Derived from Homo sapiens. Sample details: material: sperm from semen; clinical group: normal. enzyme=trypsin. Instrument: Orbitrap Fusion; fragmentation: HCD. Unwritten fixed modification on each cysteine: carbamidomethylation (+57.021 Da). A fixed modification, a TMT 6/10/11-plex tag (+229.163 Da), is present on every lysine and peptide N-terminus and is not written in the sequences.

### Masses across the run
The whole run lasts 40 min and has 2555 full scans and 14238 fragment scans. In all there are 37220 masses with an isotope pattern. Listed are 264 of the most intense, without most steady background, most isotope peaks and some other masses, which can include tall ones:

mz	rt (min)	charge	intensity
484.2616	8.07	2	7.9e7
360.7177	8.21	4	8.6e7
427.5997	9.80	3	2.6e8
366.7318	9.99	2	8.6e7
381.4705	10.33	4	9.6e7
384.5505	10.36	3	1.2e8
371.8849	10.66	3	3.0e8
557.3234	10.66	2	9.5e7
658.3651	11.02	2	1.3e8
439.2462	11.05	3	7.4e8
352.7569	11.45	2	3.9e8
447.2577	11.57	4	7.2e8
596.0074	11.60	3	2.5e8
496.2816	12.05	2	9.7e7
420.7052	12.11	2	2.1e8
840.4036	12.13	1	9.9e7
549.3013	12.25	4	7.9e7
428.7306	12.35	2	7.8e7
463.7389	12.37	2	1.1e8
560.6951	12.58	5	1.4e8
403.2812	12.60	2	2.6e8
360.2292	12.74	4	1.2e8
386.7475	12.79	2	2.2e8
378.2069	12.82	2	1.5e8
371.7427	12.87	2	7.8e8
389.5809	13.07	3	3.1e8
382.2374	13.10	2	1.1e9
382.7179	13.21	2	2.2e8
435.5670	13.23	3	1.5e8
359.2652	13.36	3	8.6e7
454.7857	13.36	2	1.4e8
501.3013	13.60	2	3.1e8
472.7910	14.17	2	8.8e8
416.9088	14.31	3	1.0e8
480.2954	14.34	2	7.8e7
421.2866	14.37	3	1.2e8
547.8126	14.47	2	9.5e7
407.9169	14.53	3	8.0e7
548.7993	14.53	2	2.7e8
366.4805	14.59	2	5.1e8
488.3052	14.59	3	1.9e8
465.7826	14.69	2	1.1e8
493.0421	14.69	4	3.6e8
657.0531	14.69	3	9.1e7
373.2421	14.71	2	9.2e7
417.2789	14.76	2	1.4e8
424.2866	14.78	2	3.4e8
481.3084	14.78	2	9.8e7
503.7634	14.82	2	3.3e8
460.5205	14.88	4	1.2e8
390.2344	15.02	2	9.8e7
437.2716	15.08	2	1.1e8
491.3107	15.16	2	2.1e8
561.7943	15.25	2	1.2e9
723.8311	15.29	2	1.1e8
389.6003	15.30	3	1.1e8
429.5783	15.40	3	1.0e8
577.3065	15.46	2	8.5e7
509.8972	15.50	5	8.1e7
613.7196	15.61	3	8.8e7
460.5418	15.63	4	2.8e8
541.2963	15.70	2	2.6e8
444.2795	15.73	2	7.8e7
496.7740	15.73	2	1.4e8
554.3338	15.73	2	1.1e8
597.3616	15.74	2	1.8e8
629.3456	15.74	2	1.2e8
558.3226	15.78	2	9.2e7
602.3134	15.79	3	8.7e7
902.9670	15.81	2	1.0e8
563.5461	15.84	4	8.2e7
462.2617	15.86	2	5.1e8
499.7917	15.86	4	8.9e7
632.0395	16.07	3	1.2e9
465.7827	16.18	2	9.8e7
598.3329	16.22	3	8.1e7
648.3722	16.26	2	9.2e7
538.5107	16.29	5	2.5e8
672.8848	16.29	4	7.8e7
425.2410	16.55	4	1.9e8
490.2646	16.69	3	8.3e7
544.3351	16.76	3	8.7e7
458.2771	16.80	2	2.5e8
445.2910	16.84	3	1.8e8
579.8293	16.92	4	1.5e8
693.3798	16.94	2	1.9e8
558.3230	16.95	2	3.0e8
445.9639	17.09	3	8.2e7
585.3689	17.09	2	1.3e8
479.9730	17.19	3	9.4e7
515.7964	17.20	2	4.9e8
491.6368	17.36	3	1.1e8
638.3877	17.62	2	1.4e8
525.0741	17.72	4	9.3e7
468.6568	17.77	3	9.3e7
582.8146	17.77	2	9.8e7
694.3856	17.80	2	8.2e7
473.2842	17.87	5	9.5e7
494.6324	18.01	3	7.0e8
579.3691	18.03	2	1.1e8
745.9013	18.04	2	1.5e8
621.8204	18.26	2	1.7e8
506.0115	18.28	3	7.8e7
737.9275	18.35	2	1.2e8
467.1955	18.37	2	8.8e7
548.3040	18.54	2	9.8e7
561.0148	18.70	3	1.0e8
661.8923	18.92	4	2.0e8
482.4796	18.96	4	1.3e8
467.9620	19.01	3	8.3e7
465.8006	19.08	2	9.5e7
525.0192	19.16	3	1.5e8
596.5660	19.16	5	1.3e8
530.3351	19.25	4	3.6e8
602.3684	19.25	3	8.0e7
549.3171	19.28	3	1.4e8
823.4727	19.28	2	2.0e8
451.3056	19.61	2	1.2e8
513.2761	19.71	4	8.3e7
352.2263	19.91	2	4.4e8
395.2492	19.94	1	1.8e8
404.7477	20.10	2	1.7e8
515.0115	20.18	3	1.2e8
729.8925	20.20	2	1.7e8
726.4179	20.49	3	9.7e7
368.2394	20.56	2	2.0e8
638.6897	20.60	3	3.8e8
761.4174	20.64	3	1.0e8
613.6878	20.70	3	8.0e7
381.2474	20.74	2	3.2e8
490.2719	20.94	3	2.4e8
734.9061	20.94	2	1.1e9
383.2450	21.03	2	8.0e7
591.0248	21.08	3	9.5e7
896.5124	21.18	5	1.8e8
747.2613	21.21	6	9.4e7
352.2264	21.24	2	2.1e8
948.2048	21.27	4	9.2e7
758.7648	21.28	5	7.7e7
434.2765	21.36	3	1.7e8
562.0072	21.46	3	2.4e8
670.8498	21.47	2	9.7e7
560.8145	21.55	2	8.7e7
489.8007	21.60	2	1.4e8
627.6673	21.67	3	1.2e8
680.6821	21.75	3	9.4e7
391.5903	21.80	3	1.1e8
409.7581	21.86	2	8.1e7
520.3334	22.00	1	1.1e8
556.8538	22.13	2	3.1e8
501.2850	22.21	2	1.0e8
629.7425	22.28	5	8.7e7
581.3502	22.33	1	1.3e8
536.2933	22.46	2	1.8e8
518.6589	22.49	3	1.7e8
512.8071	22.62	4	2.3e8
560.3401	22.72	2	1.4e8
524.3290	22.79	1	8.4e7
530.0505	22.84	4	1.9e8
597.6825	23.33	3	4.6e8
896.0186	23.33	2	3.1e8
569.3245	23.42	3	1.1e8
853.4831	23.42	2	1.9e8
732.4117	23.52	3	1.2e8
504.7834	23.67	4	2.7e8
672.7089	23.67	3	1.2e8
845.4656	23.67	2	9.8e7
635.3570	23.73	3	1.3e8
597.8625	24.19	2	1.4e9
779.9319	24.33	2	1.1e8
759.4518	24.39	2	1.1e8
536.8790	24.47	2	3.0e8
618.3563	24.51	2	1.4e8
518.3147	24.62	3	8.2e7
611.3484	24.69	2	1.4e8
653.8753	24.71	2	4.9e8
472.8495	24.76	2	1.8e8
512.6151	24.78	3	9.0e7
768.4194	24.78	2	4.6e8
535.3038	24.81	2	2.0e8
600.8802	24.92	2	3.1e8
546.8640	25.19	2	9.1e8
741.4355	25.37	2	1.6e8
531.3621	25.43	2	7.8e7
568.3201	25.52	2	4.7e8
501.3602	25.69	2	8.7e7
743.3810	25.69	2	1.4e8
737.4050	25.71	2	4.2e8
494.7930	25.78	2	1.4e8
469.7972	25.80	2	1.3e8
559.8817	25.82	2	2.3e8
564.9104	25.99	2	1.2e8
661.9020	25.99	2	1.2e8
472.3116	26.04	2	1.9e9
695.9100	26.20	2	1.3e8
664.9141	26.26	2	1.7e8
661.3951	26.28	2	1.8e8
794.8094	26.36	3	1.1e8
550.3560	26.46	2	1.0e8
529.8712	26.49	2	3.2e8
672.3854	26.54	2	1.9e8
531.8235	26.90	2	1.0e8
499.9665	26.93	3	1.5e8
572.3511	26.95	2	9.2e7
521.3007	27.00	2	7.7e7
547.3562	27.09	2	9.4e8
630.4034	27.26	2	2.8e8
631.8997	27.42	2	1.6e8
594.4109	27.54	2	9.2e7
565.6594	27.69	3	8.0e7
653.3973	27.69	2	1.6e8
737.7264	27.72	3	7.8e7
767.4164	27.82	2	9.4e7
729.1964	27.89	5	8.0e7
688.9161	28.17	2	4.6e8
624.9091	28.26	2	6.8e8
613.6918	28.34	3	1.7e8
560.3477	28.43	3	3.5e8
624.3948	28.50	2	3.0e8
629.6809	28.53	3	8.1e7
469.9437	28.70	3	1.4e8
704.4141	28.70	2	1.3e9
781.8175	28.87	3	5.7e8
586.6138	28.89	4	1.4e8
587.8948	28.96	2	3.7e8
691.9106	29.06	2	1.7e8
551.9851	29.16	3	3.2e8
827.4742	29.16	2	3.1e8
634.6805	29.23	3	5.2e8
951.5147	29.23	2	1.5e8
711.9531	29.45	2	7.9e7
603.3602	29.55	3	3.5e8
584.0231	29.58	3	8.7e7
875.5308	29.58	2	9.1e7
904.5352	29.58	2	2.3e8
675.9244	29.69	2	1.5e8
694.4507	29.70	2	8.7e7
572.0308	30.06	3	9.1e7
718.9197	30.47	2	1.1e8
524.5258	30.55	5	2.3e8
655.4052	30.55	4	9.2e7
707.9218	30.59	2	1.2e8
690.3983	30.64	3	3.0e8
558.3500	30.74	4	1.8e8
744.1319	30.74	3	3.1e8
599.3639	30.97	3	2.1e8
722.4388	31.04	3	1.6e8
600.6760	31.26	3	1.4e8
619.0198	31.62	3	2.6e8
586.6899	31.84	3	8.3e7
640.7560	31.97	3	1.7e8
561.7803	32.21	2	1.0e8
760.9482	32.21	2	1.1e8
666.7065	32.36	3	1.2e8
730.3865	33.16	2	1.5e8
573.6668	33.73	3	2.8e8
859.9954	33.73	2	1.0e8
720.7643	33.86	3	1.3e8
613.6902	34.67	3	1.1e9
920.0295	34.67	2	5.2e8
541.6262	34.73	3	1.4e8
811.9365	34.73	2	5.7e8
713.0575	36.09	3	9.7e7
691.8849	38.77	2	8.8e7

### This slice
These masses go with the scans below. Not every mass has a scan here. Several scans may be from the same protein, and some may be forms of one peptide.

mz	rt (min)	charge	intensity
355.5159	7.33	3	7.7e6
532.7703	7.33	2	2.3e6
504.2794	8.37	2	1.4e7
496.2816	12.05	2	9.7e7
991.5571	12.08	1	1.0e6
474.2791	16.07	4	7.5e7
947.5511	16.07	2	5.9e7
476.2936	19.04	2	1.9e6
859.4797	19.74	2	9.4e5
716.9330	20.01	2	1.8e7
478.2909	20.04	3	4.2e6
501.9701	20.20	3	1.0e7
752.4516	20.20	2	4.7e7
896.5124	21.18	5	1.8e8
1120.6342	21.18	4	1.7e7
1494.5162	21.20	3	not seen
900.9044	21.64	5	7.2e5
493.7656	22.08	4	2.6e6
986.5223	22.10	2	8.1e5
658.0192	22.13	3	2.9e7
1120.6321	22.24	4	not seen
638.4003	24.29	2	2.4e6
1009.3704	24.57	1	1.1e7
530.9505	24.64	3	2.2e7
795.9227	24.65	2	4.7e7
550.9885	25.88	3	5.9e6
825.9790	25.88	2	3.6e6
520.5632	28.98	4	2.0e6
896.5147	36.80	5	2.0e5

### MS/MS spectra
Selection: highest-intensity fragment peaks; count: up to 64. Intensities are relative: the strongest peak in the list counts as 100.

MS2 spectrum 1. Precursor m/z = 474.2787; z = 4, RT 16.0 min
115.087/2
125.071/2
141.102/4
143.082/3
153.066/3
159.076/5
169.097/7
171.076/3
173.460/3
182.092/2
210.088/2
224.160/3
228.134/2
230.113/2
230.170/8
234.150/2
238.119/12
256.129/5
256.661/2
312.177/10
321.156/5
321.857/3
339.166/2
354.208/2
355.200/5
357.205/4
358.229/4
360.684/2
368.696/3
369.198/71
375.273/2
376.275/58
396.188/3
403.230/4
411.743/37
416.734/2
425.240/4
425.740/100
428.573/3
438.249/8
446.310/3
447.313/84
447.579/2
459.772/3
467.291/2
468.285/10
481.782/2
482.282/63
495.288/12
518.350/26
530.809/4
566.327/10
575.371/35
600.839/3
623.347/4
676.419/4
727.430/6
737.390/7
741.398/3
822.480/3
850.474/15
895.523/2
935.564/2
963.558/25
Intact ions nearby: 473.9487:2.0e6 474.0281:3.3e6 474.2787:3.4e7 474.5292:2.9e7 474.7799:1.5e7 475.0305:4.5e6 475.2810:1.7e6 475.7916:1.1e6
Fragment annotation: 425.740 [b6++] | 447.313 [y2] | 369.198 [b5++] | 482.282 [b7++] | 376.275 [y1] | 575.371 [y4] | 518.350 [y3] | 963.558 [b7] | 850.474 [b6] | 495.288 [b3] | 238.119 [int PAS-H2O] | 312.177 [b4++] | 566.327 [b9++] | 230.170 [tag ion] | 737.390 [b5] | 169.097 [int PA] | 159.076 [int AS] | 256.129 [int PAS] | 676.419 [y5] | 623.347 [b4] | 141.102 [int PA-CO] | 530.809 [b8++] | 358.229 [b2] | 143.082 [int AA] | 822.480 [a6] | 600.839 [b10-H2O++] | 224.160 [y2++] | 228.134 [int NI] | 935.564 [a7] | 467.291 [a3] | 230.113 [int TGA] | 115.087 [int AA-CO] | 360.684 [b5-NH3++] | 416.734 [b6-H2O++]
Likeliest peptide: GAHQNIIPASTGAAK
Est. probability: 0.99
From: Glyceraldehyde-3-phosphate dehydrogenase, testis-specific (GAPDHS, O14556)

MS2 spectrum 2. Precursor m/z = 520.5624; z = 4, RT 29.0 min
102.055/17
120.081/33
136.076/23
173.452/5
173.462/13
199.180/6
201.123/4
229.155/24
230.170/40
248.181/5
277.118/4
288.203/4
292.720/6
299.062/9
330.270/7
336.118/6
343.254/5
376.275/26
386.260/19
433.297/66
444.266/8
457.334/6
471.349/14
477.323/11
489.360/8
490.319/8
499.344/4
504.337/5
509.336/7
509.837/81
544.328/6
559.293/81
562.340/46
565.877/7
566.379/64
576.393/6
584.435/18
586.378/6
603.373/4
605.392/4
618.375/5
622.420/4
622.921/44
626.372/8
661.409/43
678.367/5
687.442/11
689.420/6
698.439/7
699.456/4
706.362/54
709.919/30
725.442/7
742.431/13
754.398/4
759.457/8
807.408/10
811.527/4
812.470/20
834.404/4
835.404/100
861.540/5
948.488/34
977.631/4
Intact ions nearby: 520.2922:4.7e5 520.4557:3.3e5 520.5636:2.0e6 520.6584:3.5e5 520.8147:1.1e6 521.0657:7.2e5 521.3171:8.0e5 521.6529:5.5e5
Fragment annotation: 835.404 [b5] | 559.293 [b3] | 509.837 [y5++] | 433.297 [y2] | 566.379 [y6++] | 706.362 [b4] | 562.340 [y3] | 622.921 [y7++] | 661.409 [y4] | 230.170 [tag ion] | 948.488 [b6] | 120.081 [Imm-F] | 709.919 [b8++] | 376.275 [y1] | 584.435 [int LIK] | 102.055 [Imm-E] | 471.349 [int IK] | 687.442 [y8++] | 807.408 [a5] | 759.457 [b9++] | 444.266 [b2] | 457.334 [int KV] | 544.328 [y3-H2O] | 586.378 [int KVE] | 678.367 [a4] | 699.456 [int IKVE] | 277.118 [int FE]
Likeliest peptide: DVDFELIKVEGK
Est. probability: 0.99
From: T-complex protein 1 subunit epsilon (CCT5, P48643)

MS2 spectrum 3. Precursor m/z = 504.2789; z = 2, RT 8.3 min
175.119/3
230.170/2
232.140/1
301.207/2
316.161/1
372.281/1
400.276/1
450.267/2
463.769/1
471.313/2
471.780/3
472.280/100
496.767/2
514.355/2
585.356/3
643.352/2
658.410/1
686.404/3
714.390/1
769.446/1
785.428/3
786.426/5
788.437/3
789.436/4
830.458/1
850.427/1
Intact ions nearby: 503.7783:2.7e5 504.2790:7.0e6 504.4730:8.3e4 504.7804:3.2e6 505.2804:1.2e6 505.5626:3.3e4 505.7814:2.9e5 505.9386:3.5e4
Fragment annotation: 472.280 [precursor-CH4SO++] | 175.119 [y1] | 585.356 [b4] | 686.404 [b5] | 230.170 [tag ion] | 301.207 [b1] | 471.313 [b3] | 643.352 [y6-CH4SO] | 372.281 [a2] | 400.276 [b2] | 769.446 [b6-CH4SO] | 658.410 [a5]
Likeliest peptide: AVANTM(+15.99)R
Est. probability: 0.90
From: T-complex protein 1 subunit epsilon (CCT5, P48643)

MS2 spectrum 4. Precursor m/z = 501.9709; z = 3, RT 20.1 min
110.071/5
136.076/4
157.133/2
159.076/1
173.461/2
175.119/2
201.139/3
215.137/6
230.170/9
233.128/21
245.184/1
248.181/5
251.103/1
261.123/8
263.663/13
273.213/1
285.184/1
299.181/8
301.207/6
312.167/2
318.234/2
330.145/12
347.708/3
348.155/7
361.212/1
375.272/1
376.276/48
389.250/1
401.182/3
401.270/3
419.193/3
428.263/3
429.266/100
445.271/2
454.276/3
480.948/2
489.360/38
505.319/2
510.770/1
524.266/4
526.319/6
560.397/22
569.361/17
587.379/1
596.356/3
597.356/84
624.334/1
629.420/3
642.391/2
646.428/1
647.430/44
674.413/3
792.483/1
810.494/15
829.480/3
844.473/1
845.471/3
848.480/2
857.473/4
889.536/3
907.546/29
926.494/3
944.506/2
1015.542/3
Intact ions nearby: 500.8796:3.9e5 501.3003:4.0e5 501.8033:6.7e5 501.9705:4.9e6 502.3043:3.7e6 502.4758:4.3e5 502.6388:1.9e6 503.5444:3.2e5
Fragment annotation: 429.266 [b2] | 597.356 [b4] | 376.276 [y1] | 647.430 [y4] | 489.360 [y2] | 907.546 [y6] | 560.397 [y3] | 233.128 [int PY-CO] | 569.361 [a4] | 810.494 [y5] | 330.145 [int PYS-H2O] | 230.170 [tag ion] | 261.123 [int PY] | 348.155 [int PYS] | 301.207 [b1] | 526.319 [b3] | 857.473 [b6] | 136.076 [Imm-Y] | 926.494 [b7-H2O] | 1015.542 [b8] | 454.276 [y6++] | 401.270 [a2] | 889.536 [y6-H2O] | 419.193 [int APYS] | 629.420 [y4-H2O] | 829.480 [a6] | 445.271 [y6-H2O++] | 944.506 [b7] | 273.213 [a1] | 792.483 [y5-H2O] | 245.184 [y2++] | 159.076 [int SA] | 251.103 [int YS]
Likeliest peptide: AQPAPYSAIK
Est. probability: 0.99
From: Glyceraldehyde-3-phosphate dehydrogenase, testis-specific (GAPDHS, O14556)

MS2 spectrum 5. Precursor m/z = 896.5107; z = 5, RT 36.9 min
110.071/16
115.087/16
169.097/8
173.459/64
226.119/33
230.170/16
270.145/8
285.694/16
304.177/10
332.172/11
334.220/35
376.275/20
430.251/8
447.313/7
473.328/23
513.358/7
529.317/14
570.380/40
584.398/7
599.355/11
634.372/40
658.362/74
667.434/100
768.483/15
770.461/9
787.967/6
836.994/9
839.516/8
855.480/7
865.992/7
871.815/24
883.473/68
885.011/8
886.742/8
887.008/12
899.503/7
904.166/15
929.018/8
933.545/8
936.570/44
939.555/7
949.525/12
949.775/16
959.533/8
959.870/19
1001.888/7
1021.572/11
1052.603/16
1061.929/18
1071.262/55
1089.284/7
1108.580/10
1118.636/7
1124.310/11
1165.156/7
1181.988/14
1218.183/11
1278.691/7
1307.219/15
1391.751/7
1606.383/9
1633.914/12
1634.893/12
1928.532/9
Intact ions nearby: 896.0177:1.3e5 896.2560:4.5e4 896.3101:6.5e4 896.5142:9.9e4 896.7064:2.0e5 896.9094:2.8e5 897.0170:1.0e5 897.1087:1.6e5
Fragment annotation: 667.434 [y4] | 658.362 [b4] | 883.473 [b6] | 1071.262 [b25+++] | 936.570 [y7] | 634.372 [y10++] | 570.380 [y3] | 334.220 [y4++] | 226.119 [int PQ] | 871.815 [b19+++] | 473.328 [y2] | 376.275 [y1] | 110.071 [Imm-H] | 230.170 [tag ion] | 285.694 [y3++] | 1307.219 [b19++] | 904.166 [b20+++] | 768.483 [y5] | 529.317 [b3] | 599.355 [int PPPPPL] | 1124.310 [y27+++] | 332.172 [int PPH] | 1108.580 [b8] | 1606.383 [b25++] | 270.145 [int PAT] | 933.545 [y16++] | 430.251 [b2] | 839.516 [y6] | 169.097 [int PA] | 885.011 [y15++] | 855.480 [a6] | 787.967 [y13++]
Likeliest peptide: AEVEPQPQPEPTPVREEIKPPPPPLPPHPATPPPK
Est. probability: 0.90
From: Glyceraldehyde-3-phosphate dehydrogenase, testis-specific (GAPDHS, O14556)

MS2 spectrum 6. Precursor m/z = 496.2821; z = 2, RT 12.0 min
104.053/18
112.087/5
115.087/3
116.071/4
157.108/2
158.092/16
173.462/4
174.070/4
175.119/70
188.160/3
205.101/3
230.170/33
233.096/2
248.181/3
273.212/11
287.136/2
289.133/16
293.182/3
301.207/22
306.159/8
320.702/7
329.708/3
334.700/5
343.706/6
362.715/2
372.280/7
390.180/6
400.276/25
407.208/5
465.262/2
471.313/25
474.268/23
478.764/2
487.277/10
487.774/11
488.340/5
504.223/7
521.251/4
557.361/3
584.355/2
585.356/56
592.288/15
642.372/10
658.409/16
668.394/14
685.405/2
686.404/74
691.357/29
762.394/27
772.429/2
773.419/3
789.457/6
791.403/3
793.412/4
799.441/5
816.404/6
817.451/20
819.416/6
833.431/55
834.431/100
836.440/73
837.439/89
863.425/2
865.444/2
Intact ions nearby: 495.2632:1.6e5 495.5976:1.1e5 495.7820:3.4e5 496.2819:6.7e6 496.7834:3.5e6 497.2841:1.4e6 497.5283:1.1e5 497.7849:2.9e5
Compared with scan 3, the neutral mass is about 15.99 Da lighter. Shared peaks include that scan's b1, b2, b3, b4, b5 and y1.
Fragment annotation: 686.404 [b5] | 175.119 [y1] | 585.356 [b4] | 230.170 [tag ion] | 691.357 [y6] | 400.276 [b2] | 471.313 [b3] | 301.207 [b1] | 817.451 [b6] | 104.053 [Imm-M] | 158.092 [y1-NH3] | 658.409 [a5] | 289.133 [y2-NH3] | 592.288 [y5] | 668.394 [b5-H2O] | 487.774 [precursor-NH3++] | 273.212 [a1] | 487.277 [precursor-H2O++] | 306.159 [y2] | 504.223 [y4-NH3] | 372.280 [a2] | 390.180 [y3-NH3] | 112.087 [Imm-R-NH3] | 799.441 [b6-H2O] | 407.208 [y3] | 521.251 [y4] | 205.101 [int TM-CO] | 557.361 [a4] | 233.096 [int TM] | 287.136 [int ANT] | 157.108 [y1-H2O]
Likeliest peptide: AVANTMR
Est. probability: 0.99
From: T-complex protein 1 subunit epsilon (CCT5, P48643)

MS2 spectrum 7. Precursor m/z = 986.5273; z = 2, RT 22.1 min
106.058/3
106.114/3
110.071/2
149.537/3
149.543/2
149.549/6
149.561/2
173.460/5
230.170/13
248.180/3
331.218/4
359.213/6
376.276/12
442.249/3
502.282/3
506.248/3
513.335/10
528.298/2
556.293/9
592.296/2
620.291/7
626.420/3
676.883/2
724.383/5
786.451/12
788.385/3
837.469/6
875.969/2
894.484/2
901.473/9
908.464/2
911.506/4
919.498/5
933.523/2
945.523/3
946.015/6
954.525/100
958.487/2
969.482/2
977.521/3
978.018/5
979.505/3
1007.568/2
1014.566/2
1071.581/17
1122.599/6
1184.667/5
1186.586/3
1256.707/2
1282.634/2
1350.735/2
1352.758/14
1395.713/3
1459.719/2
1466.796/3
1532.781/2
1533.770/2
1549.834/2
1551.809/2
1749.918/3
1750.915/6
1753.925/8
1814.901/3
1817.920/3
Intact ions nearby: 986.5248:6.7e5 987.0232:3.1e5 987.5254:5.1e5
Fragment annotation: 954.525 [precursor-CH4SO++] | 1071.581 [b8] | 1352.758 [y10] | 230.170 [tag ion] | 376.276 [y1] | 786.451 [y4] | 513.335 [y2] | 556.293 [b3-CH4SO] | 901.473 [b6] | 620.291 [b3] | 359.213 [b1] | 1122.599 [b9-CH4SO] | 837.469 [b6-CH4SO] | 978.018 [precursor-NH3++] | 724.383 [b5-CH4SO] | 1184.667 [y8] | 331.218 [a1] | 977.521 [precursor-H2O++] | 1466.796 [y11] | 1186.586 [b9] | 788.385 [b5] | 1395.713 [b11-CH4SO] | 506.248 [b2] | 626.420 [y3] | 442.249 [b2-CH4SO] | 1532.781 [b12-CH4SO] | 1549.834 [y12-CH4SO] | 110.071 [Imm-H] | 894.484 [b7-CH4SO] | 1014.566 [y6] | 1007.568 [b8-CH4SO] | 676.883 [y10++] | 592.296 [a3] | 1459.719 [b11] | 958.487 [b7] | 1282.634 [b10-CH4SO]
Likeliest peptide: EM(+15.99)NPALGIDCLHK
Est. probability: 0.99
From: T-complex protein 1 subunit epsilon (CCT5, P48643)

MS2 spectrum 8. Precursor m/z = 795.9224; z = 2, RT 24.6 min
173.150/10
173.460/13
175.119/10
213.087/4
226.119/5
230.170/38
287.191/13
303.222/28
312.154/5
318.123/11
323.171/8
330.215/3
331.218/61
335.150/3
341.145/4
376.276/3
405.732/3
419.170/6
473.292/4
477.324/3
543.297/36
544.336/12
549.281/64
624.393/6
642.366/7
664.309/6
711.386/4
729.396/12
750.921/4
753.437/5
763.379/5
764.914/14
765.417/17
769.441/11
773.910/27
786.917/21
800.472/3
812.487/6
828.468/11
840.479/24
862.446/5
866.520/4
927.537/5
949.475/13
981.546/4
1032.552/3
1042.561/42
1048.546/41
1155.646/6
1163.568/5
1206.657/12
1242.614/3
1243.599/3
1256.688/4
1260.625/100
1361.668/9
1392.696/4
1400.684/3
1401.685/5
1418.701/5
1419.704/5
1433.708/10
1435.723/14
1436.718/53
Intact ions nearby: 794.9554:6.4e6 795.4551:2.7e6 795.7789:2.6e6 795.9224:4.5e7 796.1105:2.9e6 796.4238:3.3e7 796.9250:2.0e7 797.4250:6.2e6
Fragment annotation: 1260.625 [y11] | 549.281 [y4] | 331.218 [b1] | 1042.561 [b8] | 1048.546 [y9] | 230.170 [tag ion] | 543.297 [b3] | 303.222 [a1] | 786.917 [precursor-H2O++] | 949.475 [y8] | 729.396 [b5] | 828.468 [b6] | 318.123 [y2-NH3] | 175.119 [y1] | 642.366 [b4] | 419.170 [y3-NH3] | 664.309 [y5] | 1155.646 [b9] | 763.379 [y6] | 927.537 [b7] | 862.446 [y7] | 1163.568 [y10] | 312.154 [int PDV] | 213.087 [int PD] | 711.386 [b5-H2O] | 1256.688 [b10] | 1242.614 [y11-H2O] | 1243.599 [y11-NH3] | 800.472 [a6] | 335.150 [y2]
Likeliest peptide: TPDVSVVDLTCR
Est. probability: 0.99
From: Glyceraldehyde-3-phosphate dehydrogenase, testis-specific (GAPDHS, O14556)

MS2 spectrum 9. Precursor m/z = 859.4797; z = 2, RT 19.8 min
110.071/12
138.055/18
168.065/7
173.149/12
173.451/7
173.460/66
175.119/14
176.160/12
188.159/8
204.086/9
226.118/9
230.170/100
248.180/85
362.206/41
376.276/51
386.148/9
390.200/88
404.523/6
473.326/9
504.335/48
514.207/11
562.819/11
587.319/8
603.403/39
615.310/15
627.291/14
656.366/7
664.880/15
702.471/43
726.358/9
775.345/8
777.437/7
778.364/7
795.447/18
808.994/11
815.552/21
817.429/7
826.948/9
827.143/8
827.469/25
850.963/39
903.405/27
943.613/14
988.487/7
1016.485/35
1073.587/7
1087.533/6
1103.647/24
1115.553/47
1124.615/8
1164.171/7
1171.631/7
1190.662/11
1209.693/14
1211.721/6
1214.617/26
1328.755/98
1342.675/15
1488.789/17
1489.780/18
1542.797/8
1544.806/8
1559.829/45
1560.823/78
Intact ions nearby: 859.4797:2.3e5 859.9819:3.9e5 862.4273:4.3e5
Fragment annotation: 230.170 [tag ion] | 1328.755 [y9] | 390.200 [b1] | 376.276 [y1] | 504.335 [y2] | 1115.553 [b7] | 702.471 [y4] | 362.206 [a1] | 603.403 [y3] | 850.963 [precursor-NH3++] | 1016.485 [b6] | 903.405 [b5] | 1214.617 [b8] | 1103.647 [y7] | 815.552 [y5] | 1342.675 [b9] | 664.880 [y9++] | 615.310 [b3] | 943.613 [y6] | 627.291 [int PQCQI] | 514.207 [int PQCQ] | 226.118 [int PQ] | 726.358 [int PQCQIV] | 386.148 [int PQC] | 775.345 [b4] | 587.319 [a3] | 656.366 [y9-NH3++] | 988.487 [a6]
Likeliest peptide: CPQCQIVVQK
Est. probability: 0.99
From: RanBP-type and C3HC4-type zinc finger-containing protein 1 (RBCK1, Q9BYM8)

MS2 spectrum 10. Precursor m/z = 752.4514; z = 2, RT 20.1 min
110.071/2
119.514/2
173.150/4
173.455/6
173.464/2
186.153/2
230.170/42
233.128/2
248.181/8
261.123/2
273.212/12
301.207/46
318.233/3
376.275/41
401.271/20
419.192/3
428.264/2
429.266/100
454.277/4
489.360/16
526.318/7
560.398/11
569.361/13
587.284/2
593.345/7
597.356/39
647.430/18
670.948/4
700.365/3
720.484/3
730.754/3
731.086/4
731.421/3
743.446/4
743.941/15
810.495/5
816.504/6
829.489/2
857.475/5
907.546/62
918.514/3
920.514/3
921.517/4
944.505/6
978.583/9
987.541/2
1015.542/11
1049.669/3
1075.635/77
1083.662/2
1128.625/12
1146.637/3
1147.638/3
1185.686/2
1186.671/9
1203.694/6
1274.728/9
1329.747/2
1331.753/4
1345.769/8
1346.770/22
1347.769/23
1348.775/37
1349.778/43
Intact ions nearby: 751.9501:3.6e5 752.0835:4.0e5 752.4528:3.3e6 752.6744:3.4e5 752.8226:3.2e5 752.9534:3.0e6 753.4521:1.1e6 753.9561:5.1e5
Same neutral mass as scan 4, at another charge and at about the same time. Recurring here: that scan's b8, y1, y2, y3, y4, y5, y6 and y6++.
Fragment annotation: 429.266 [b2] | 1075.635 [y8] | 907.546 [y6] | 301.207 [b1] | 230.170 [tag ion] | 376.275 [y1] | 597.356 [b4] | 401.271 [a2] | 647.430 [y4] | 489.360 [y2] | 743.941 [precursor-NH3++] | 569.361 [a4] | 273.212 [a1] | 1128.625 [b9] | 1015.542 [b8] | 560.398 [y3] | 1186.671 [y9-NH3] | 978.583 [y7] | 593.345 [y9-H2O++] | 526.318 [b3] | 1203.694 [y9] | 944.505 [b7] | 857.475 [b6] | 810.495 [y5] | 743.446 [precursor-H2O++] | 454.277 [y6++] | 419.192 [int APYS] | 1185.686 [y9-H2O] | 233.128 [int PY-CO] | 987.541 [a8] | 587.284 [int PAPYSA] | 261.123 [int PY]
Likeliest peptide: AQPAPYSAIK
Est. probability: 0.99
From: Glyceraldehyde-3-phosphate dehydrogenase, testis-specific (GAPDHS, O14556)

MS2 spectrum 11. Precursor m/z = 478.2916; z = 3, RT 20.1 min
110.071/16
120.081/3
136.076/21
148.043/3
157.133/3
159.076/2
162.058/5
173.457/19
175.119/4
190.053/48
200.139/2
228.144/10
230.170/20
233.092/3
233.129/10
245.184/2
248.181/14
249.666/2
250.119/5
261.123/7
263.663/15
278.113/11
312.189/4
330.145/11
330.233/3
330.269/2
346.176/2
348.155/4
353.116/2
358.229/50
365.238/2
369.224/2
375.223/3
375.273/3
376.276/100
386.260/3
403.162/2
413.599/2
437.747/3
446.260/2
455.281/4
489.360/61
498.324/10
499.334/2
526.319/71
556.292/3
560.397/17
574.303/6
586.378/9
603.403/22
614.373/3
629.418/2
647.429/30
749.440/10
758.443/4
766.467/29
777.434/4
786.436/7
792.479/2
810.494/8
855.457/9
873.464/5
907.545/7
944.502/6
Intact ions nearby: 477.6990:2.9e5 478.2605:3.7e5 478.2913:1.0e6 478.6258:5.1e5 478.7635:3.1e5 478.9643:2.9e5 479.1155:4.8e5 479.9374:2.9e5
Against scan 10, the neutral mass is about 71.04 Da lighter. Recurring here: scan 10's y1, y2, y3, y4, y5 and y6. Shifted by that mass: that scan's b2 to 358.229 (b1 here), b3 to 455.281 (b2 here), b4 to 526.319 (b3 here), b6 to 786.436 (b5 here), b7 to 873.464 (b6 here).
Fragment annotation: 376.276 [y1] | 526.319 [b3] | 489.360 [y2] | 358.229 [b1] | 647.429 [y4] | 136.076 [Imm-Y] | 230.170 [tag ion] | 560.397 [y3] | 330.145 [int PYS-H2O] | 233.129 [int PY-CO] | 498.324 [a3] | 855.457 [b6-H2O] | 810.494 [y5] | 786.436 [b5] | 907.545 [y6] | 261.123 [int PY] | 944.502 [b7] | 873.464 [b6] | 455.281 [b2] | 758.443 [a5] | 348.155 [int PYS] | 330.233 [a1] | 159.076 [int SA] | 245.184 [y2++] | 792.479 [y5-H2O] | 629.418 [y4-H2O]
Likeliest peptide: QPAPYSAIK
Est. probability: 0.99
From: Glyceraldehyde-3-phosphate dehydrogenase, testis-specific (GAPDHS, O14556)

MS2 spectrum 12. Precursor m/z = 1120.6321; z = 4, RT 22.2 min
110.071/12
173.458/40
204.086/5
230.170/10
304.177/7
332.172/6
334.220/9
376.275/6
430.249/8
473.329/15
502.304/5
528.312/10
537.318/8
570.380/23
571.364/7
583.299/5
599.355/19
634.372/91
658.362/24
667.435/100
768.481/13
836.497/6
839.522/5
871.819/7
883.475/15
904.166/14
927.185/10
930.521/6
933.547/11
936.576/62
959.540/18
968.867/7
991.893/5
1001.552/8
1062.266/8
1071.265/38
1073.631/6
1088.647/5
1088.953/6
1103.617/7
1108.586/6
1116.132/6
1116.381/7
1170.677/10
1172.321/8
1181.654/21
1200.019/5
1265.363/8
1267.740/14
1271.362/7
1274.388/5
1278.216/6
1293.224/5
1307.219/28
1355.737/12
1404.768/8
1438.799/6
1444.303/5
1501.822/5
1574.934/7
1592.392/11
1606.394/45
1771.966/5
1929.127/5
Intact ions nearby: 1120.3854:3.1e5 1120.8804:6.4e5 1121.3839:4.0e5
Fragment annotation: 667.435 [y4] | 634.372 [y10++] | 936.576 [y7] | 1606.394 [b25++] | 1071.265 [b25+++] | 1307.219 [b19++] | 658.362 [b4] | 570.380 [y3] | 1181.654 [b28+++] | 599.355 [int PPPPPL] | 883.475 [b6] | 473.329 [y2] | 904.166 [b20+++] | 1267.740 [y10] | 768.481 [y5] | 110.071 [Imm-H] | 1355.737 [b20++] | 933.547 [y16++] | 1170.677 [y9] | 230.170 [tag ion] | 528.312 [y8-H2O++] | 334.220 [y4++] | 430.249 [b2] | 537.318 [y8++] | 1116.381 [precursor-NH3++++ isotope] | 968.867 [b22+++] | 871.819 [b19+++] | 1271.362 [b31+++] | 1103.617 [b26+++] | 1574.934 [y13] | 1116.132 [precursor-NH3++++] | 1108.586 [b8] | 836.497 [y14++] | 332.172 [int PPH] | 1073.631 [y8] | 376.275 [y1] | 1771.966 [b28++] | 839.522 [y6] | 1274.388 [y31+++] | 502.304 [int PPPPL]
Likeliest peptide: AEVEPQPQPEPTPVREEIKPPPPPLPPHPATPPPK at M+1
Est. probability: 0.99
From: Glyceraldehyde-3-phosphate dehydrogenase, testis-specific (GAPDHS, O14556)

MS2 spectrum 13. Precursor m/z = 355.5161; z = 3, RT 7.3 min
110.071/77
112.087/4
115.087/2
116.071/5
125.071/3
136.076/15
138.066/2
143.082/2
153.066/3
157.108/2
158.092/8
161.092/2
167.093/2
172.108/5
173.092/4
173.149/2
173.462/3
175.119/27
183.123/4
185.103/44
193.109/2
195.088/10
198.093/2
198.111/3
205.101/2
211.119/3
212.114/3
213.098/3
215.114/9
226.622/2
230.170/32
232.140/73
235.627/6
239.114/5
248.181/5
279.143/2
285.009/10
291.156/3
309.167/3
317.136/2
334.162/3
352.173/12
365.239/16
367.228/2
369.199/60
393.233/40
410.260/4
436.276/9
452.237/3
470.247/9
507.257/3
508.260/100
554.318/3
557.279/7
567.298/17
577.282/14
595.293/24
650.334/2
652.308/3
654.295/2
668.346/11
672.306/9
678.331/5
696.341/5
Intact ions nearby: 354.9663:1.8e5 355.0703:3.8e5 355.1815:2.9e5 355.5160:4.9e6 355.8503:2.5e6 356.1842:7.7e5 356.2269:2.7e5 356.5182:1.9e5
Fragment annotation: 508.260 [b2] | 110.071 [Imm-H] | 232.140 [y2] | 369.199 [y3] | 185.103 [y3++] | 393.233 [b1] | 230.170 [tag ion] | 175.119 [y1] | 595.293 [b3] | 567.298 [a3] | 365.239 [a1] | 136.076 [Imm-Y] | 577.282 [b3-H2O] | 352.173 [y3-NH3] | 668.346 [a4] | 195.088 [int HG] | 215.114 [y2-NH3] | 470.247 [y4] | 672.306 [y6] | 158.092 [y1-NH3] | 557.279 [y5] | 235.627 [y4++] | 239.114 [int TH] | 696.341 [b4] | 678.331 [b4-H2O] | 112.087 [Imm-R-NH3] | 211.119 [int TH-CO] | 452.237 [y4-H2O] | 167.093 [int HG-CO] | 279.143 [y5++] | 157.108 [y1-H2O] | 226.622 [y4-H2O++] | 654.295 [y6-H2O]
Likeliest peptide: YDSTHGR
Est. probability: 0.99
From: Glyceraldehyde-3-phosphate dehydrogenase, testis-specific (GAPDHS, O14556)

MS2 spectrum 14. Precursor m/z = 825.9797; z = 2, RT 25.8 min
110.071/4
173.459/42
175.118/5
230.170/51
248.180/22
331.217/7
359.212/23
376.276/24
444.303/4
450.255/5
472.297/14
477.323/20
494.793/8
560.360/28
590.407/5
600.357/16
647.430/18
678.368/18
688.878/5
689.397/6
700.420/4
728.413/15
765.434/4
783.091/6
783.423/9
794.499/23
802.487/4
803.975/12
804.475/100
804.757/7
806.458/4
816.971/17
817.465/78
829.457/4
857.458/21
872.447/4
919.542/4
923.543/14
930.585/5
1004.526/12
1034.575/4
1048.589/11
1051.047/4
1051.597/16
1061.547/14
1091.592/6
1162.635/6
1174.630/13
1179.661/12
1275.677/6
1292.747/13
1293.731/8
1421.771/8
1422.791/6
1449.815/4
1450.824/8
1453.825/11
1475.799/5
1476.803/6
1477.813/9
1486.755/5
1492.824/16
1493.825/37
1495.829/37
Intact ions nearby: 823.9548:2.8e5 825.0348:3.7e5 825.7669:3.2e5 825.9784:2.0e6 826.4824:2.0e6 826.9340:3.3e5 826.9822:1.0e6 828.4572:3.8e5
Fragment annotation: 817.465 [precursor-NH3++] | 230.170 [tag ion] | 376.276 [y1] | 794.499 [y5] | 359.212 [b1] | 857.458 [b5] | 477.323 [y2] | 647.430 [y4] | 816.971 [precursor-H2O++] | 600.357 [b3] | 1051.597 [y7] | 728.413 [b4] | 1061.547 [b7] | 472.297 [b2] | 923.543 [y6] | 1174.630 [b8] | 1292.747 [y9] | 1179.661 [y8] | 1004.526 [b6] | 331.217 [a1] | 1275.677 [b9] | 1162.635 [y8-NH3] | 590.407 [y3] | 700.420 [a4] | 829.457 [a5] | 444.303 [a2] | 1034.575 [y7-NH3]
Likeliest peptide: ELQQEFGITK
Est. probability: 0.99
From: Protein disulfide-isomerase-like protein of the testis (PDILT, Q8N807)

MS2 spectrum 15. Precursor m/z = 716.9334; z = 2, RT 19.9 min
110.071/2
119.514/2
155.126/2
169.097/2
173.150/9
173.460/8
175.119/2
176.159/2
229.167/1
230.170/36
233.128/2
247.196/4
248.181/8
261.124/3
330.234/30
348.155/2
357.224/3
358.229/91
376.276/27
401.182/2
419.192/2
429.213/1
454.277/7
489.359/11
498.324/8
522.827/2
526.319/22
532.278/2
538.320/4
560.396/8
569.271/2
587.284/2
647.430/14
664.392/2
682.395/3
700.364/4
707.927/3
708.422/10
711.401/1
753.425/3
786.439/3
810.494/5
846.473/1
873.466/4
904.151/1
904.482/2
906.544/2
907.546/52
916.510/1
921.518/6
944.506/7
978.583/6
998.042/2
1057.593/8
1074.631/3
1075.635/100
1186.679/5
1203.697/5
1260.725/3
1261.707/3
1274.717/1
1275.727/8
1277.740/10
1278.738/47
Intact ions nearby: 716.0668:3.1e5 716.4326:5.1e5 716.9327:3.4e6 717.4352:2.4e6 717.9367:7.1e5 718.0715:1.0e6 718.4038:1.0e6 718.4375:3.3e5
The same neutral mass as scan 11, in a different charge state and at about the same time. Shared peaks include that scan's b6, b7, y1, y2, y3, y4, y5 and y6.
Fragment annotation: 1075.635 [y8] | 358.229 [b1] | 907.546 [y6] | 230.170 [tag ion] | 330.234 [a1] | 376.276 [y1] | 526.319 [b3] | 647.430 [y4] | 489.359 [y2] | 708.422 [precursor-NH3++] | 498.324 [a3] | 560.396 [y3] | 1057.593 [b8] | 944.506 [b7] | 454.277 [y6++] | 978.583 [y7] | 810.494 [y5] | 873.466 [b6] | 538.320 [y8++] | 707.927 [precursor-H2O++] | 786.439 [b5] | 261.124 [int PY] | 419.192 [int APYS] | 348.155 [int PYS] | 233.128 [int PY-CO] | 169.097 [int PA] | 532.278 [int PYSAI] | 587.284 [int PAPYSA] | 916.510 [a7] | 429.213 [int PAPY]
Likeliest peptide: QPAPYSAIK
Est. probability: 0.99
From: Glyceraldehyde-3-phosphate dehydrogenase, testis-specific (GAPDHS, O14556)

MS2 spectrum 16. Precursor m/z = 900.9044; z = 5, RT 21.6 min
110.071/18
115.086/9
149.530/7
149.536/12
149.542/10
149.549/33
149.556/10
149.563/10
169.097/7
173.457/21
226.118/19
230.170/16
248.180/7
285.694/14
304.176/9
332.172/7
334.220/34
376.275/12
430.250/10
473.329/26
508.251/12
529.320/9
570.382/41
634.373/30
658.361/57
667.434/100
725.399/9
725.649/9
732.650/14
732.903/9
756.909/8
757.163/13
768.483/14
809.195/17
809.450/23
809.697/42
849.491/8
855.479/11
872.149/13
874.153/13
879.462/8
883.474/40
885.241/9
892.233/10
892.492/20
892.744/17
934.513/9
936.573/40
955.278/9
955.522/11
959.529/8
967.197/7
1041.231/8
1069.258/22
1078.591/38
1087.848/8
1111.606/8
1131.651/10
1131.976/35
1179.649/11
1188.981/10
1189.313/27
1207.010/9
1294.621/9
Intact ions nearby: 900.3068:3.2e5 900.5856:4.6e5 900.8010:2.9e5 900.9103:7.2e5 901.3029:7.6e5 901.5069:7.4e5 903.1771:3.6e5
Fragment annotation: 667.434 [y4] | 658.361 [b4] | 570.382 [y3] | 883.474 [b6] | 936.573 [y7] | 1078.591 [b25+++] | 1131.976 [y27+++ isotope] | 334.220 [y4++] | 634.373 [y10++] | 1189.313 [b28+++ isotope] | 473.329 [y2] | 226.118 [int PQ] | 110.071 [Imm-H] | 230.170 [tag ion] | 768.483 [y5] | 285.694 [y3++] | 376.275 [y1] | 855.479 [a6] | 430.250 [b2] | 1188.981 [b28+++] | 1131.651 [y27+++] | 529.320 [b3] | 169.097 [int PA] | 332.172 [int PPH]
Likeliest peptide: AEVEPQPQPEPTPVREEIKPPPPPLPPHPATPPPK + a sodium ion in place of a proton (+21.982 Da) (site open)
Est. probability: 0.40
Lower-ranked matches: something else (prob. 0.60)
From: Glyceraldehyde-3-phosphate dehydrogenase, testis-specific (GAPDHS, O14556), if the peptide is right

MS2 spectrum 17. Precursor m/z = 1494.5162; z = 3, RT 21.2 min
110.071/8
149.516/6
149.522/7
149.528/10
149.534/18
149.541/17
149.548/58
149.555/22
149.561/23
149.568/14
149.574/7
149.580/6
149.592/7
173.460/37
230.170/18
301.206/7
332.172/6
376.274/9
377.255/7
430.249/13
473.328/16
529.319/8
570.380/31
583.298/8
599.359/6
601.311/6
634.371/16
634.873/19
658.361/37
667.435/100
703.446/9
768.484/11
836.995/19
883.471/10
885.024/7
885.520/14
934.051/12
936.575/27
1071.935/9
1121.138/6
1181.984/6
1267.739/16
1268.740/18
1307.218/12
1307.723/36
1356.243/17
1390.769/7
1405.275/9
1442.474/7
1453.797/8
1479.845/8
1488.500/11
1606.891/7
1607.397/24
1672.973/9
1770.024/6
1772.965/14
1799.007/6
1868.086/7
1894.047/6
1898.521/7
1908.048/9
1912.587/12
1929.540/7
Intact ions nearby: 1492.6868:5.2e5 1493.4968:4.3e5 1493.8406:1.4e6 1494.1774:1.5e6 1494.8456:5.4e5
Fragment annotation: 667.435 [y4] | 658.361 [b4] | 1307.723 [b19++ isotope] | 570.380 [y3] | 936.575 [y7] | 634.873 [y10++ isotope] | 230.170 [tag ion] | 1268.740 [y10 isotope] | 473.328 [y2] | 634.371 [y10++] | 1267.739 [y10] | 885.520 [y15++ isotope] | 430.249 [b2] | 1307.218 [b19++] | 768.484 [y5] | 883.471 [b6] | 376.274 [y1] | 110.071 [Imm-H] | 529.319 [b3] | 885.024 [y15++] | 301.206 [b1] | 332.172 [int PPH] | 601.311 [int PPHPAT] | 599.359 [int PPPPPL]
Likeliest peptide: AEVEPQPQPEPTPVREEIKPPPPPLPPHPATPPPK at M+3
Est. probability: 0.70
Lower-ranked matches: AEVEPQPQ(+0.98)PEPTPVREEIKPPPPPLPPHPATPPPK at M+2 (prob. 0.20)
A deamidated peptide is hard to tell from a heavier isotope of the unmodified one.
From: Glyceraldehyde-3-phosphate dehydrogenase, testis-specific (GAPDHS, O14556)

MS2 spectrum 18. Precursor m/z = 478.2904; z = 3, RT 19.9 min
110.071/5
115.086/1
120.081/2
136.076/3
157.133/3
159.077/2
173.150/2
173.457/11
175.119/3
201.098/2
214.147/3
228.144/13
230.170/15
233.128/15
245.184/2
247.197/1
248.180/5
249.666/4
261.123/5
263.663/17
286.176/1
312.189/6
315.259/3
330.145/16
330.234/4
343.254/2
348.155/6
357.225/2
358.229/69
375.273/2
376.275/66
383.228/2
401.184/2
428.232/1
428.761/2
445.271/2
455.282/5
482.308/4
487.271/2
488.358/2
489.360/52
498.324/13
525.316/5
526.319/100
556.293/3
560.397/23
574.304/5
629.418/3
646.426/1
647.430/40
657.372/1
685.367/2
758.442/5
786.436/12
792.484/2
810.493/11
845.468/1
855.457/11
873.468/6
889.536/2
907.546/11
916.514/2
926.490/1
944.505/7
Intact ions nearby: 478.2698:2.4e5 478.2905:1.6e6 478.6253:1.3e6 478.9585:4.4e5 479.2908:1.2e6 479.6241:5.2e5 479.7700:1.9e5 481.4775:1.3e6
Same neutral mass as scan 15, at another charge and at about the same time. The peaks in common include that scan's b6, b7, y1, y2, y3, y4, y5 and y6.
Fragment annotation: 526.319 [b3] | 358.229 [b1] | 376.275 [y1] | 489.360 [y2] | 647.430 [y4] | 560.397 [y3] | 330.145 [int PYS-H2O] | 233.128 [int PY-CO] | 230.170 [tag ion] | 498.324 [a3] | 786.436 [b5] | 855.457 [b6-H2O] | 810.493 [y5] | 907.546 [y6] | 944.505 [b7] | 873.468 [b6] | 348.155 [int PYS] | 261.123 [int PY] | 758.442 [a5] | 455.282 [b2] | 330.234 [a1] | 629.418 [y4-H2O] | 136.076 [Imm-Y] | 792.484 [y5-H2O] | 889.536 [y6-H2O] | 916.514 [a7] | 159.077 [int SA] | 245.184 [y2++] | 445.271 [y6-H2O++] | 845.468 [a6] | 926.490 [b7-H2O]
Likeliest peptide: QPAPYSAIK
Est. probability: 0.99
From: Glyceraldehyde-3-phosphate dehydrogenase, testis-specific (GAPDHS, O14556)

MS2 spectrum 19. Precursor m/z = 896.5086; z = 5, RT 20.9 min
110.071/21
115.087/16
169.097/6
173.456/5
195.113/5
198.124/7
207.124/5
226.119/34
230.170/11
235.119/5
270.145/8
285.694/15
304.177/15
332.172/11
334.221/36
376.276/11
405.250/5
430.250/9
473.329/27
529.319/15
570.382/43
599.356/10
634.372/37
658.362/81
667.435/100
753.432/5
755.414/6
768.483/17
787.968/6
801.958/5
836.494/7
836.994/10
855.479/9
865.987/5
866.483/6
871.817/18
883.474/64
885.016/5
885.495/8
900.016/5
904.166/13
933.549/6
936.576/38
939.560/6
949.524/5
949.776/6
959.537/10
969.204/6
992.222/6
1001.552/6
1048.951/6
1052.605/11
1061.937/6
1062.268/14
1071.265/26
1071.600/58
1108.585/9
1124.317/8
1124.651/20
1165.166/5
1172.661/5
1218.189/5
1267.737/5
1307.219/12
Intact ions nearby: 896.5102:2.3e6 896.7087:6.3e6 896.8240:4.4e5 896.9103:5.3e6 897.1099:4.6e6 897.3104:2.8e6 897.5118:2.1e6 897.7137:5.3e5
Same precursor as scan 5, but 16 min earlier. Recurring here: that scan's y4++, y5, y7, y10++, y13++, y15++, y16++ and y27+++.
Fragment annotation: 667.435 [y4] | 658.362 [b4] | 883.474 [b6] | 1071.600 [b25+++ isotope] | 570.382 [y3] | 936.576 [y7] | 634.372 [y10++] | 334.221 [y4++] | 226.119 [int PQ] | 473.329 [y2] | 1071.265 [b25+++] | 110.071 [Imm-H] | 1124.651 [y27+++ isotope] | 871.817 [b19+++] | 768.483 [y5] | 529.319 [b3] | 285.694 [y3++] | 904.166 [b20+++] | 1307.219 [b19++] | 230.170 [tag ion] | 332.172 [int PPH] | 376.276 [y1] | 599.356 [int PPPPPL] | 836.994 [y14++ isotope] | 1108.585 [b8] | 855.479 [a6] | 430.250 [b2] | 270.145 [int PAT] | 1124.317 [y27+++] | 836.494 [y14++] | 198.124 [int PQ-CO] | 169.097 [int PA] | 1048.951 [y25+++] | 787.968 [y13++] | 933.549 [y16++] | 755.414 [b5] | 405.250 [int PPPL] | 195.113 [int PP] | 1267.737 [y10] | 885.016 [y15++] | 207.124 [int PH-CO] | 235.119 [int PH]
Likeliest peptide: AEVEPQPQPEPTPVREEIKPPPPPLPPHPATPPPK
Est. probability: 0.99
From: Glyceraldehyde-3-phosphate dehydrogenase, testis-specific (GAPDHS, O14556)

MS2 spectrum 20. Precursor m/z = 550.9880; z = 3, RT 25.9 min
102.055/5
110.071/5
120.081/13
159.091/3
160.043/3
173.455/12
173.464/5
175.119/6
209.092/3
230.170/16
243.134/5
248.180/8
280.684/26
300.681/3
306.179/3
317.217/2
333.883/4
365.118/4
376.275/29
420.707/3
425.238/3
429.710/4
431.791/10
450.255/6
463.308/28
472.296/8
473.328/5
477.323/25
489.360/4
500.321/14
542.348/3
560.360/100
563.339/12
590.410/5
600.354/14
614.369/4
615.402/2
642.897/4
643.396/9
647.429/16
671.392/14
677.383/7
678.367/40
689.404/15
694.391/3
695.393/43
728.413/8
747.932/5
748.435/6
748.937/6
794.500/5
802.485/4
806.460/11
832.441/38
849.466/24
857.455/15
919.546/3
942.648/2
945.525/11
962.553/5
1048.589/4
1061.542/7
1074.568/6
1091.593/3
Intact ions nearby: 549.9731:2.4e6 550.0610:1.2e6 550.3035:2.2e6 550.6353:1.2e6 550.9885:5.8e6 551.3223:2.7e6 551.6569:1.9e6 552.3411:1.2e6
Same neutral mass as scan 14, at another charge and at about the same time. The peaks in common include that scan's b4, b5, b7, y1, y2, y3, y4 and y5.
Fragment annotation: 376.275 [y1] | 477.323 [y2] | 230.170 [tag ion] | 647.429 [y4] | 857.455 [b5] | 600.354 [b3] | 120.081 [Imm-F] | 728.413 [b4] | 472.296 [b2] | 1061.542 [b7] | 102.055 [Imm-E] | 794.500 [y5] | 590.410 [y3]
Likeliest peptide: ELQQEFGITK
Est. probability: 0.99
From: Protein disulfide-isomerase-like protein of the testis (PDILT, Q8N807)

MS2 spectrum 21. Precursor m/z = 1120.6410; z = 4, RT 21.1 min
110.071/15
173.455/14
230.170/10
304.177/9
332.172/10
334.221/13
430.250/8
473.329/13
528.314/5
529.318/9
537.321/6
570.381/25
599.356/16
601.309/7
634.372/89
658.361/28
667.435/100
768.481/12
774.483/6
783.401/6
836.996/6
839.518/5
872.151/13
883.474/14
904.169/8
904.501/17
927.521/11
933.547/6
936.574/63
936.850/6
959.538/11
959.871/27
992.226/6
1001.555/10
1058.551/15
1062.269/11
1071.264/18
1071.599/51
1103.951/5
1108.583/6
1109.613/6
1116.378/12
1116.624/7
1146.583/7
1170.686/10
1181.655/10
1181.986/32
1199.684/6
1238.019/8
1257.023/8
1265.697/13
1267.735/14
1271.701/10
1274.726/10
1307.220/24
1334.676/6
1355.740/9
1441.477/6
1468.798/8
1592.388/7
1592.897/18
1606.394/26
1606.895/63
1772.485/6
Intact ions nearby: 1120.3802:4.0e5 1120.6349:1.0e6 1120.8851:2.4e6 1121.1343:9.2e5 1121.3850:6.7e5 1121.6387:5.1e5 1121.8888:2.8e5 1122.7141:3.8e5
Fragment annotation: 667.435 [y4] | 634.372 [y10++] | 936.574 [y7] | 1606.895 [b25++ isotope] | 1071.599 [b25+++ isotope] | 1181.986 [b28+++ isotope] | 658.361 [b4] | 1606.394 [b25++] | 570.381 [y3] | 1307.220 [b19++] | 1071.264 [b25+++] | 904.501 [b20+++ isotope] | 599.356 [int PPPPPL] | 110.071 [Imm-H] | 1267.735 [y10] | 883.474 [b6] | 334.221 [y4++] | 473.329 [y2] | 768.481 [y5] | 1181.655 [b28+++] | 230.170 [tag ion] | 1170.686 [y9] | 332.172 [int PPH] | 1355.740 [b20++] | 529.318 [b3] | 904.169 [b20+++] | 430.250 [b2] | 601.309 [int PPHPAT] | 537.321 [y8++] | 933.547 [y16++] | 1108.583 [b8] | 1334.676 [b10] | 839.518 [y6] | 528.314 [y8-H2O++]
Likeliest peptide: AEVEPQPQPEPTPVREEIKPPPPPLPPHPATPPPK at M+1
Est. probability: 0.90
From: Glyceraldehyde-3-phosphate dehydrogenase, testis-specific (GAPDHS, O14556)

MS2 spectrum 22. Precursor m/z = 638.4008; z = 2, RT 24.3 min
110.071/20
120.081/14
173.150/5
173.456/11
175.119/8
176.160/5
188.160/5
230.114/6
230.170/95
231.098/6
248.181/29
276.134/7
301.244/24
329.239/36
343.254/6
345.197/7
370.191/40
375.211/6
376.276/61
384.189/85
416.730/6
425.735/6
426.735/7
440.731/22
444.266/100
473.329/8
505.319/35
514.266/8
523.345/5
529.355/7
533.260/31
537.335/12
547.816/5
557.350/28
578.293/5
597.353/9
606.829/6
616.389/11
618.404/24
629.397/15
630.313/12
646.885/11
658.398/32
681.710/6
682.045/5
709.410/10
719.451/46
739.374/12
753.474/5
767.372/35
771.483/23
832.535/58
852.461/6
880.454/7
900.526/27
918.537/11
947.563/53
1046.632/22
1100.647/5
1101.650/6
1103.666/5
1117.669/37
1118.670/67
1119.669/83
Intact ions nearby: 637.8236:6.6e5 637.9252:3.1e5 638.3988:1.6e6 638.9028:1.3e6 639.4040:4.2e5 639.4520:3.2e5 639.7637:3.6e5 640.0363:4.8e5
Fragment annotation: 444.266 [b2] | 230.170 [tag ion] | 376.276 [y1] | 832.535 [y5] | 947.563 [y6] | 719.451 [y4] | 329.239 [b1] | 505.319 [y2] | 658.398 [b4] | 557.350 [b3] | 900.526 [b6] | 618.404 [y3] | 301.244 [a1] | 771.483 [b5] | 629.397 [precursor-H2O++] | 529.355 [a3] | 753.474 [b5-H2O]
Likeliest peptide: VDITIEK
Est. probability: 0.99
From: Protein disulfide-isomerase-like protein of the testis (PDILT, Q8N807)

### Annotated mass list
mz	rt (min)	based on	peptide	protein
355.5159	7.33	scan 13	YDSTHGR	GAPDHS
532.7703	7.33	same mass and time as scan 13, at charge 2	YDSTHGR	GAPDHS
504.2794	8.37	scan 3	AVANTM(+15.99)R	CCT5
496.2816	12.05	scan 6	AVANTMR	CCT5
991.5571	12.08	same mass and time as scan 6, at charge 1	AVANTMR	CCT5
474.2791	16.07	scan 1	GAHQNIIPASTGAAK	GAPDHS
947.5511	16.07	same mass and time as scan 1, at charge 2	GAHQNIIPASTGAAK	GAPDHS
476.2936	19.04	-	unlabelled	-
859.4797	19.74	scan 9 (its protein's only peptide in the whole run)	CPQCQIVVQK	RBCK1 (rests on one peptide)
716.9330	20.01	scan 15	QPAPYSAIK	GAPDHS
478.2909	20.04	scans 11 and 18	QPAPYSAIK	GAPDHS
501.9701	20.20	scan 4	AQPAPYSAIK	GAPDHS
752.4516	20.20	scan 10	AQPAPYSAIK	GAPDHS
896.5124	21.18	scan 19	AEVEPQPQPEPTPVREEIKPPPPPLPPHPATPPPK	GAPDHS
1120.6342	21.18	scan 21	AEVEPQPQPEPTPVREEIKPPPPPLPPHPATPPPK at M+1	GAPDHS
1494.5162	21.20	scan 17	AEVEPQPQPEPTPVREEIKPPPPPLPPHPATPPPK at M+3 (uncertain)	GAPDHS
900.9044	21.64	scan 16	AEVEPQPQPEPTPVREEIKPPPPPLPPHPATPPPK plus a sodium ion in place of a proton (+21.982 Da), site not determined (only a guess)	GAPDHS, if the peptide is right
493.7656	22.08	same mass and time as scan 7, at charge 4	EM(+15.99)NPALGIDCLHK	CCT5
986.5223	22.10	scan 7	EM(+15.99)NPALGIDCLHK	CCT5
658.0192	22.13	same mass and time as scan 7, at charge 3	EM(+15.99)NPALGIDCLHK	CCT5
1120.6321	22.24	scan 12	AEVEPQPQPEPTPVREEIKPPPPPLPPHPATPPPK at M+1	GAPDHS
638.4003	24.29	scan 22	VDITIEK	PDILT
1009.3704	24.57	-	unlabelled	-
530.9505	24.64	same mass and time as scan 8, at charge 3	TPDVSVVDLTCR	GAPDHS
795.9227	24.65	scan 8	TPDVSVVDLTCR	GAPDHS
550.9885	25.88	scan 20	ELQQEFGITK	PDILT
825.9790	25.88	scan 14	ELQQEFGITK	PDILT
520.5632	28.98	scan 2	DVDFELIKVEGK	CCT5
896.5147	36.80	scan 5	AEVEPQPQPEPTPVREEIKPPPPPLPPHPATPPPK	GAPDHS

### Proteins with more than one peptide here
- Scans 1, 4, 5, 8, 10, 11, 12, 13, 15, 17, 18, 19 and 21: 6 peptides of Glyceraldehyde-3-phosphate dehydrogenase, testis-specific (GAPDHS, O14556). These scans cover residues 34-68, 120-126, 273-287, 309-320 and 322-331 of its 408 residues. Scan 16 may belong here too.
- Scans 2, 3, 6 and 7: 3 peptides of T-complex protein 1 subunit epsilon (CCT5, P48643). These scans cover residues 43-49, 203-214 and 484-496 of its 541 residues.
- Scans 14, 20 and 22: 2 peptides of Protein disulfide-isomerase-like protein of the testis (PDILT, Q8N807). These scans cover residues 101-117 of its 584 residues.